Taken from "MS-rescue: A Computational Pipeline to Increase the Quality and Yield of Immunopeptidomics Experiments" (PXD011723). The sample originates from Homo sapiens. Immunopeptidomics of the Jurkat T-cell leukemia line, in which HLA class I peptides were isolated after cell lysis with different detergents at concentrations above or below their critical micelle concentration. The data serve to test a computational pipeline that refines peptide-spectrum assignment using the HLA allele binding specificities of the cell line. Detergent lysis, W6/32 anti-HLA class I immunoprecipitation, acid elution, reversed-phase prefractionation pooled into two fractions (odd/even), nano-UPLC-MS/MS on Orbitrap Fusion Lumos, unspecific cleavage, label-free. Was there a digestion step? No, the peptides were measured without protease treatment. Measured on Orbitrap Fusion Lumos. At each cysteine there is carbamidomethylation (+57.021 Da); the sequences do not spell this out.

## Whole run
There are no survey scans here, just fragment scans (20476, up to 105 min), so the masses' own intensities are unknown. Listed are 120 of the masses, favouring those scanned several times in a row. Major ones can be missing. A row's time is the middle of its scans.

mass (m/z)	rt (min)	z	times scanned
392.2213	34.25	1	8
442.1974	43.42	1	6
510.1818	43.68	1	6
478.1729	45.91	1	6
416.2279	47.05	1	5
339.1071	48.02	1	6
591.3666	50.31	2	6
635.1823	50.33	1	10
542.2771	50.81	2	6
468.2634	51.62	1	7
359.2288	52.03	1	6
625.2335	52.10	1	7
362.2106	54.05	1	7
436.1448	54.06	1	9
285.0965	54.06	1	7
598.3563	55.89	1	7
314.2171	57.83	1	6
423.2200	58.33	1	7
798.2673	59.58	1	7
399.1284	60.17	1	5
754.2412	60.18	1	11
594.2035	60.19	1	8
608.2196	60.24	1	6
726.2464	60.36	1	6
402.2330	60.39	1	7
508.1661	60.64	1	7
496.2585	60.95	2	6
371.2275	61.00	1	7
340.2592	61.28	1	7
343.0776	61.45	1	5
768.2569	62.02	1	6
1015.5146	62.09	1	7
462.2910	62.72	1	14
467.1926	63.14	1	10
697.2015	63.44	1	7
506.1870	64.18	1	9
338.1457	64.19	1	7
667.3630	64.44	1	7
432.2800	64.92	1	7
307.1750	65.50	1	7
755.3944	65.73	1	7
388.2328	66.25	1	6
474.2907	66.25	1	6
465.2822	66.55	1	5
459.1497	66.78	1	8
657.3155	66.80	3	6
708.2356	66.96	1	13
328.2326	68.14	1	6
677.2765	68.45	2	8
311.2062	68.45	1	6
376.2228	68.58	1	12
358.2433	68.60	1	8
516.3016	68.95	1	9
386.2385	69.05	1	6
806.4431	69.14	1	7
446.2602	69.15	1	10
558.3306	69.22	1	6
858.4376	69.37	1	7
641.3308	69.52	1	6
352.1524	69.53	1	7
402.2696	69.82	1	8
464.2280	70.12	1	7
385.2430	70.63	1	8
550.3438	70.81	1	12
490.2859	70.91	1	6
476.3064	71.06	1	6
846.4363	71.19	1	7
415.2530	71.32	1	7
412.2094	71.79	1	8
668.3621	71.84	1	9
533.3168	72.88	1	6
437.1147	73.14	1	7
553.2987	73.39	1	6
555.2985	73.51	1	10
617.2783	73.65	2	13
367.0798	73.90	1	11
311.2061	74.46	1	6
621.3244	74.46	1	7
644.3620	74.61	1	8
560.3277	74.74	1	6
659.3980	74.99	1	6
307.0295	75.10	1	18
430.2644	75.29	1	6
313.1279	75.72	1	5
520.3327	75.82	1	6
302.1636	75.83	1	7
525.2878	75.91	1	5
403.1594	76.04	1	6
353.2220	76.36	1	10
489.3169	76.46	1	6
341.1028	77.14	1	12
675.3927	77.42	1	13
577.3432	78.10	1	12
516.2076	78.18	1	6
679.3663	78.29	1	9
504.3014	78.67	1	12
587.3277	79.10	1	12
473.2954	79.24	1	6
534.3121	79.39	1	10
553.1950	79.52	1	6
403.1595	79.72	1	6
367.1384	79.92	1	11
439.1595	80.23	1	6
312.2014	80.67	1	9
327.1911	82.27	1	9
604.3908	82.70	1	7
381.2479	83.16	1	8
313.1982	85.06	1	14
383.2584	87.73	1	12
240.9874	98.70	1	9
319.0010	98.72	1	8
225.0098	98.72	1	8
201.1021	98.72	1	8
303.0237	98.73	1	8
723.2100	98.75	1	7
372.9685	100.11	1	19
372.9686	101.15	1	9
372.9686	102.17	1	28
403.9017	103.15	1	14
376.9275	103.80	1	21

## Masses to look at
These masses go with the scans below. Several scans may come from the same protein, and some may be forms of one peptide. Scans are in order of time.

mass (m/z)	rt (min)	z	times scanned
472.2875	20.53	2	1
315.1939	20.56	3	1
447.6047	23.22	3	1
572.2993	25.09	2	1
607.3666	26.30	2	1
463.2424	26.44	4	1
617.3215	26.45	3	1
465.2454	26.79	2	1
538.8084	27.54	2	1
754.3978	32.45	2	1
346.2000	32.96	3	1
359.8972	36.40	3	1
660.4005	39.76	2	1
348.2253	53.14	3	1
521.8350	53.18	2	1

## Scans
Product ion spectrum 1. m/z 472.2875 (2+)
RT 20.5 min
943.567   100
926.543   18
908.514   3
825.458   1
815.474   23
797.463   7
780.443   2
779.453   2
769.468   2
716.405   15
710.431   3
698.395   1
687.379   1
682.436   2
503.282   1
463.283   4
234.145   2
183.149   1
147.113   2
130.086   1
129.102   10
What each peak is: 943.567 [precursor], 815.474 [y8], 716.405 [y7], 129.102 [y1-18], 797.463 [b8], 463.283 [precursor-18(2+)], 710.431 [b7], 147.113 [y1], 234.145 [y2], 682.436 [a7], 780.443 [b8-17], 779.453 [b8-18], 769.468 [a8], 698.395 [y7-18], 503.282 [y5], 130.086 [y1-17]
Peptide candidates:
#1 KVGRPTASK (confidence 0.99)
Source protein: Nuclear ubiquitous casein and cyclin-dependent kinase substrate 1 (NUCKS1, Q9H1E3)

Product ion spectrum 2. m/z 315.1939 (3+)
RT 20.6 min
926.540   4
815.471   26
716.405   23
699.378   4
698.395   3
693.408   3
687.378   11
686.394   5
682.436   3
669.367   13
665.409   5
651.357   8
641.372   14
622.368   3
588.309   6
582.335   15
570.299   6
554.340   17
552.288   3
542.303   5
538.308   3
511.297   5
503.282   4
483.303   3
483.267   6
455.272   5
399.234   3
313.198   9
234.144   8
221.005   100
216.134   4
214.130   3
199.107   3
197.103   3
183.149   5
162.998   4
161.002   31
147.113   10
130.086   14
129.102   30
The same neutral mass as scan 1, in a different charge state and at about the same time. Recurring here: that scan's y1, y2, y5, y7 and y8.
What each peak is: 129.102 [y1-18], 815.471 [y8], 716.405 [y7], 641.372 [y6-18], 130.086 [y1-17], 147.113 [y1], 313.198 [int. VGR], 234.144 [y2], 699.378 [y7-17], 503.282 [y5], 216.134 [y2-18], 698.395 [y7-18], 622.368 [b6-17], 693.408 [b7-17], 399.234 [b8(2+)]
Peptide candidates:
#1 KVGRPTASK (confidence 0.99)
Source protein: Nuclear ubiquitous casein and cyclin-dependent kinase substrate 1 (NUCKS1, Q9H1E3)

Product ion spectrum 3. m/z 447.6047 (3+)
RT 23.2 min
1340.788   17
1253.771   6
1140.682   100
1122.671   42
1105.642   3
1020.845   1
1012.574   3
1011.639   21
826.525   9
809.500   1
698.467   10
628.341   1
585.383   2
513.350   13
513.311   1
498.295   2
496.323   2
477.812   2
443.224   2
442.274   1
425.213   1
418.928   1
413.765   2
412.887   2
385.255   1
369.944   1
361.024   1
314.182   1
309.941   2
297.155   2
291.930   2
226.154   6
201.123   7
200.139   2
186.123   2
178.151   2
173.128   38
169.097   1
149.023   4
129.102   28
What each peak is: 1140.682 [y10], 1122.671 [y10-18], 173.128 [a2], 129.102 [y1-18], 1011.639 [y9], 513.350 [y4], 698.467 [y6], 826.525 [y7], 201.123 [b2], 226.154 [int. KP], 1253.771 [y11], 200.139 [y3-17(2+)], 477.812 [y8(2+)], 443.224 [int. EGKQ], 186.123 [int. GK], 496.323 [y4-17], 413.765 [y7(2+)], 442.274 [int. KQGK], 809.500 [y7-17], 314.182 [int. GKQ]
Peptide candidates:
#1 SIEGKQGKPRLK (confidence 0.99)
Source protein: NADH dehydrogenase [ubiquinone] flavoprotein 1, mitochondrial (NDUFV1, P49821)

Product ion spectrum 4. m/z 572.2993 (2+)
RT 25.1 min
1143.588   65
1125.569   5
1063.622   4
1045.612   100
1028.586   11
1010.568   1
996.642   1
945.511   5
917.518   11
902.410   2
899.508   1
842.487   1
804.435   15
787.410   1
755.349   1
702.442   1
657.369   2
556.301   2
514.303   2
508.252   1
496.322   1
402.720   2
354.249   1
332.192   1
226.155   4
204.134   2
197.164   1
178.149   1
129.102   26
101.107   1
What each peak is: no ion series assigned
Peptide candidates: none found

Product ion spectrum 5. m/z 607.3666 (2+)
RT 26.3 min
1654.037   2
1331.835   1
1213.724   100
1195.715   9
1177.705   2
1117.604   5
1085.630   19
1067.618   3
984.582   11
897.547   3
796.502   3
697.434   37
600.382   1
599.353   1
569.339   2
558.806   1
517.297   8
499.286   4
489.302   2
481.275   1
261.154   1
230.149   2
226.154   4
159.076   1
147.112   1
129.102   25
What each peak is: 1213.724 [precursor], 697.434 [y6], 129.102 [y1-18], 1085.630 [y10], 984.582 [y9], 517.297 [b5], 499.286 [b5-18], 796.502 [y7], 1067.618 [b10], 897.547 [y8], 230.149 [b2], 489.302 [a5], 600.382 [y5], 147.112 [y1]
Peptide candidates:
#1 KTSTVPPSLRK (confidence 0.99)
Source protein: Cyclic AMP-dependent transcription factor ATF-6 beta (ATF6B, Q99941)

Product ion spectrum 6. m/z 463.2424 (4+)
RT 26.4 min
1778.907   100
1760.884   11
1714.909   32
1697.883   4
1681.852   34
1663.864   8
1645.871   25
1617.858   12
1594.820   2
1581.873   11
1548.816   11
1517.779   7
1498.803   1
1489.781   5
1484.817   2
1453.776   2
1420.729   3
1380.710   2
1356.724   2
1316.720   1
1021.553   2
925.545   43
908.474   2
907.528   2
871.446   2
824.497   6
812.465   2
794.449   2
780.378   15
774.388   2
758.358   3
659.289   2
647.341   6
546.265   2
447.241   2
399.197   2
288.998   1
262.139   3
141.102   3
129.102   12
What each peak is: 1778.907 [y15], 1681.852 [y14], 1714.909 [y15-64], 780.378 [y6], 1617.858 [y14-64], 1760.884 [y15-18], 647.341 [int. PHFHK], 262.139 [y2], 141.102 [a2], 1021.553 [y8], 659.289 [int. PSRNGM(ox)], 546.265 [y4], 1594.820 [y13], 908.474 [y7], 399.197 [y3], 447.241 [precursor-64(4+)]
Peptide candidates:
#1 APSRNGM(ox)VLKPHFHKD (confidence 0.99)
Source protein: Large ribosomal subunit protein eL13 (RPL13, P26373)

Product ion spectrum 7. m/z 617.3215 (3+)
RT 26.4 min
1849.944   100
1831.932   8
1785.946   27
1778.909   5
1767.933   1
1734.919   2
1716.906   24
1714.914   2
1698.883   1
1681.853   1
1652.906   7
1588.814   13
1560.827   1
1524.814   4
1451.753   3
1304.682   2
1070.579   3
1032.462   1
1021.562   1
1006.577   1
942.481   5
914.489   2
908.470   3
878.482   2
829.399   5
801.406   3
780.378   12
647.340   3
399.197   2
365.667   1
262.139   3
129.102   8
Same neutral mass as scan 6, at another charge and at about the same time. Shared peaks include that scan's y2, y3, y6, y7, y8, y14 and y15.
What each peak is: 1849.944 [precursor], 1716.906 [b15], 1588.814 [b14], 780.378 [y6], 1652.906 [b15-64], 942.481 [b9], 1778.909 [y15], 829.399 [b8], 1524.814 [b14-64], 262.139 [y2], 908.470 [y7], 1451.753 [b13], 801.406 [a8], 647.340 [int. PHFHK], 1070.579 [b10], 878.482 [b9-64], 914.489 [a9], 1304.682 [b12], 1714.914 [y15-64], 399.197 [y3], 1021.562 [y8], 1560.827 [a14], 1006.577 [b10-64], 1681.853 [y14], 1698.883 [b15-18], 365.667 [b7(2+)]
Peptide candidates:
#1 APSRNGM(ox)VLKPHFHKD (confidence 0.99)
Source protein: Large ribosomal subunit protein eL13 (RPL13, P26373)

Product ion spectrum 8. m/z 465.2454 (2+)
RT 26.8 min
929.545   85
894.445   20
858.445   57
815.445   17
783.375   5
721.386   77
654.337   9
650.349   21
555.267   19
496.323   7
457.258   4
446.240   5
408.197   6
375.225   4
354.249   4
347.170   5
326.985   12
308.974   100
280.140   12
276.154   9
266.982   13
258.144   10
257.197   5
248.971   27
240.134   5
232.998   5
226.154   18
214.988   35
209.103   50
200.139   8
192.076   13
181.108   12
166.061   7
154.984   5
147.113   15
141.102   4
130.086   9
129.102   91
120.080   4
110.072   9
What each peak is: 129.102 [y1-18], 721.386 [y7], 858.445 [y8], 209.103 [b2], 650.349 [y6], 555.267 [b6], 147.113 [y1], 280.140 [b3], 181.108 [a2], 258.144 [y2-18], 654.337 [b7], 130.086 [y1-17], 276.154 [y2], 110.072 [imm(H)], 408.197 [b5], 347.170 [int. AGAF], 783.375 [b8], 120.080 [imm(F)], 375.225 [y3]
Peptide candidates:
#1 AHAGAFVEK (confidence 0.99)
Source protein: Solute carrier family 12 member 7 (SLC12A7, Q9Y666)

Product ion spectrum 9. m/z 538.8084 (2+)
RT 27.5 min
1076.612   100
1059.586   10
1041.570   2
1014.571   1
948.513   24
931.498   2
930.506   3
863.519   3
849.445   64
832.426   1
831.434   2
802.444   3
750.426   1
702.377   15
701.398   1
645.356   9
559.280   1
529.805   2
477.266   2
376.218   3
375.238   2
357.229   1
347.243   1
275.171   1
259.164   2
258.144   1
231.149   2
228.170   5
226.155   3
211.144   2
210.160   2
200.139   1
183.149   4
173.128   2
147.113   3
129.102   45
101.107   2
What each peak is: 1076.612 [precursor], 849.445 [y8], 129.102 [y1-18], 948.513 [y9], 702.377 [y7], 645.356 [y6], 228.170 [b2], 147.113 [y1], 930.506 [b9], 376.218 [y3], 802.444 [b8], 477.266 [y4], 211.144 [b2-17], 375.238 [b3], 529.805 [precursor-18(2+)], 831.434 [y8-18], 210.160 [b2-18], 101.107 [a1], 832.426 [y8-17], 701.398 [b7], 258.144 [y2-17], 357.229 [b3-18], 275.171 [y2], 347.243 [a3]
Peptide candidates:
#1 KVFGPATTQK (confidence 0.99)
Source protein: Kinesin-like protein KIF20B (KIF20B, Q96Q89)

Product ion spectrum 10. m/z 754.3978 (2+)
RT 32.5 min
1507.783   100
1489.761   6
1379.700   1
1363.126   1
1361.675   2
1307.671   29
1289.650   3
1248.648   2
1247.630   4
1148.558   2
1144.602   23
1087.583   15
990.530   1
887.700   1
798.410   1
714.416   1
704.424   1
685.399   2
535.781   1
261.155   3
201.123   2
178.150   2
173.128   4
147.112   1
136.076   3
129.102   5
What each peak is: 1507.783 [precursor], 1307.671 [y12], 1144.602 [y11], 1087.583 [y10], 129.102 [y1-18], 1247.630 [b12], 173.128 [a2], 1289.650 [y12-18], 261.155 [y2], 136.076 [imm(Y)], 1361.675 [b13], 201.123 [b2], 1148.558 [b11], 535.781 [y10-17(2+)], 147.112 [y1], 990.530 [y9]
Peptide candidates:
#1 SLYGPGTNRTTVNK (confidence 0.99)
Source protein: U3 small nucleolar RNA-associated protein NOL7 (NOL7, Q9UMY1)

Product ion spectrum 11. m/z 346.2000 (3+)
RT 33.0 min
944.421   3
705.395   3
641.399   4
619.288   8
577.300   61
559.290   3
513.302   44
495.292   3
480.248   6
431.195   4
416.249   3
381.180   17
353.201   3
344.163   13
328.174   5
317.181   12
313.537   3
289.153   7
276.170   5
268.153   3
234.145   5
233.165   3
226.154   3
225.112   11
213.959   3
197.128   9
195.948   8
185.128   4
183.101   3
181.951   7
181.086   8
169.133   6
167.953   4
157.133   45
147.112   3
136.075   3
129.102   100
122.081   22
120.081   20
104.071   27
What each peak is: 129.102 [y1-18], 577.300 [y5], 157.133 [a2], 513.302 [y5-64], 120.081 [imm(F)], 381.180 [y3], 344.163 [int. PVM(ox)], 317.181 [y3-64], 289.153 [y5(2+)], 480.248 [y4], 234.145 [y2], 185.128 [b2], 431.195 [int. PVM(ox)S], 641.399 [y6-64], 559.290 [y5-18], 353.201 [y6(2+)], 705.395 [y6], 416.249 [y4-64], 147.112 [y1]
Peptide candidates:
#1 AIFKPVM(ox)SK (confidence 0.99)
Source protein: Histone deacetylase 1 (HDAC1, Q13547)

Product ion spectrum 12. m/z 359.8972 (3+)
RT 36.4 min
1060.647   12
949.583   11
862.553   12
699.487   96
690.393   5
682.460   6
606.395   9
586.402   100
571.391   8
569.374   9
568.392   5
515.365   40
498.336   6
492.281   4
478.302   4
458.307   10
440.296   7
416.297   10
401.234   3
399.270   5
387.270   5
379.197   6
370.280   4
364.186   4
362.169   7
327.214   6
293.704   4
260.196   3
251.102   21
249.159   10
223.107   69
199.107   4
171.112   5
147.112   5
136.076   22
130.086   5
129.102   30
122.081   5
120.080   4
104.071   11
What each peak is: 586.402 [y5], 699.487 [y6], 223.107 [int. SY-28], 515.365 [y4], 129.102 [y1-18], 136.076 [imm(Y)], 251.102 [int. SY], 862.553 [y7], 949.583 [y8], 416.297 [y3], 569.374 [y5-17], 362.169 [b3-17], 440.296 [int. LAVR], 327.214 [int. AVR], 379.197 [b3], 682.460 [y6-17], 498.336 [y4-17], 399.270 [y3-17], 147.112 [y1], 130.086 [y1-17], 171.112 [int. AV], 492.281 [b4], 199.107 [b2-17], 293.704 [y5(2+)], 364.186 [int. SYL], 401.234 [b7-17(2+)], 260.196 [y2]
Peptide candidates:
#1 KSYLAVRLK (confidence 0.99)
Source protein: U3 small nucleolar RNA-associated protein NOL7 (NOL7, Q9UMY1)

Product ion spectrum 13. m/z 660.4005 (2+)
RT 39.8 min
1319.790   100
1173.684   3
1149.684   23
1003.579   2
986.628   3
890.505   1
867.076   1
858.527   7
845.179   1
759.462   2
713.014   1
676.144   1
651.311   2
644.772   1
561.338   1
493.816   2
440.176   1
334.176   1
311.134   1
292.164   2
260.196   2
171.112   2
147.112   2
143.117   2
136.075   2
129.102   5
What each peak is: 1319.790 [precursor], 1149.684 [y9], 858.527 [y7], 129.102 [y1-18], 1173.684 [b10], 986.628 [y8], 143.117 [a2], 147.112 [y1], 136.075 [imm(Y)], 493.816 [y8(2+)], 759.462 [y6], 260.196 [y2], 171.112 [b2], 561.338 [b5], 334.176 [b3]
Peptide candidates:
#1 AVYKVKEELLK (confidence 0.99)
Source protein: Activating transcription factor 7-interacting protein 1 (ATF7IP, Q6VMQ6)

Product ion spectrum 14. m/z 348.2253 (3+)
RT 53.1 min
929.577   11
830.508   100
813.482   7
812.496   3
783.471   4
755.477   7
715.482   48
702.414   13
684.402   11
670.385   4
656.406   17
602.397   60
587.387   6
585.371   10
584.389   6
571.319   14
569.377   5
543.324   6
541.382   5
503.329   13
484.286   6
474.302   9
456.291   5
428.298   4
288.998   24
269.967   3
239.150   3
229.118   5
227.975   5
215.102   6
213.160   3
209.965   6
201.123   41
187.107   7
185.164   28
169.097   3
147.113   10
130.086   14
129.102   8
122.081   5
What each peak is: 830.508 [y7], 602.397 [y5], 715.482 [y6], 201.123 [int. SL], 185.164 [a2], 130.086 [y1-17], 503.329 [y4], 929.577 [y8], 147.113 [y1], 585.371 [y5-17], 129.102 [y1-18], 813.482 [y7-17], 755.477 [a7], 187.107 [int. VD-28], 215.102 [int. VD], 584.389 [y5-18], 484.286 [int. DIVR], 456.291 [y8-18(2+)], 229.118 [int. DI], 783.471 [b7], 213.160 [b2], 812.496 [y7-18]
Peptide candidates:
#1 LVDIVRSLK (confidence 0.99)
Source protein: Fatty acid desaturase 3 (FADS3, Q9Y5Q0)

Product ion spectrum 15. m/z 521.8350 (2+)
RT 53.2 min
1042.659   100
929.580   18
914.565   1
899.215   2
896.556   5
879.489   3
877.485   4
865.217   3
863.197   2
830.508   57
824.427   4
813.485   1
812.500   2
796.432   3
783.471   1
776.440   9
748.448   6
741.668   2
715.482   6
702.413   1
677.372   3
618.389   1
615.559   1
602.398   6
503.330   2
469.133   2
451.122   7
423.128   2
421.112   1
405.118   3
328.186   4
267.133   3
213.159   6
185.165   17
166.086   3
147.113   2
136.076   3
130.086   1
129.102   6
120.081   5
Same neutral mass as scan 14, in a different charge state and at about the same time. Recurring here: scan 14's b2, b7, y1, y4, y5, y6, y7 and y8.
What each peak is: 1042.659 [precursor], 830.508 [y7], 929.580 [y8], 185.165 [a2], 213.159 [b2], 715.482 [y6], 129.102 [y1-18], 602.398 [y5], 896.556 [b8], 328.186 [b3], 812.500 [y7-18], 147.113 [y1], 503.330 [y4], 813.485 [y7-17], 783.471 [b7], 130.086 [y1-17]
Peptide candidates:
#1 LVDIVRSLK (confidence 0.99)
Source protein: Fatty acid desaturase 3 (FADS3, Q9Y5Q0)

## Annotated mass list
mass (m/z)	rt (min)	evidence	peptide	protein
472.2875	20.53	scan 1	KVGRPTASK	NUCKS1
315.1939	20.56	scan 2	KVGRPTASK	NUCKS1
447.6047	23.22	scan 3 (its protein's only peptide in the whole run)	SIEGKQGKPRLK	NDUFV1 (rests on one peptide)
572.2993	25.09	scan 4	unknown	-
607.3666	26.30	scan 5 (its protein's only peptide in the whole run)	KTSTVPPSLRK	ATF6B (rests on one peptide)
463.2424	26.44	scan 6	APSRNGM(ox)VLKPHFHKD	RPL13
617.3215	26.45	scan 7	APSRNGM(ox)VLKPHFHKD	RPL13
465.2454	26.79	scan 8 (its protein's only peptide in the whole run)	AHAGAFVEK	SLC12A7 (rests on one peptide)
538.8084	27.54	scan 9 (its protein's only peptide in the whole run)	KVFGPATTQK	KIF20B (rests on one peptide)
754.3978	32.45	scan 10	SLYGPGTNRTTVNK	NOL7
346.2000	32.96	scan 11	AIFKPVM(ox)SK	HDAC1
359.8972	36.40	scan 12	KSYLAVRLK	NOL7
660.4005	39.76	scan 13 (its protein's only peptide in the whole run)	AVYKVKEELLK	ATF7IP (rests on one peptide)
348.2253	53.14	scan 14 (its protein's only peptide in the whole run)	LVDIVRSLK	FADS3 (rests on one peptide)
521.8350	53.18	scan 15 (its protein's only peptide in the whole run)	LVDIVRSLK	FADS3 (rests on one peptide)

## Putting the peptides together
- Scans 10 and 12: 2 peptides of U3 small nucleolar RNA-associated protein NOL7 (NOL7, Q9UMY1). These scans cover residues 170-178 and 197-210 of its 257 residues.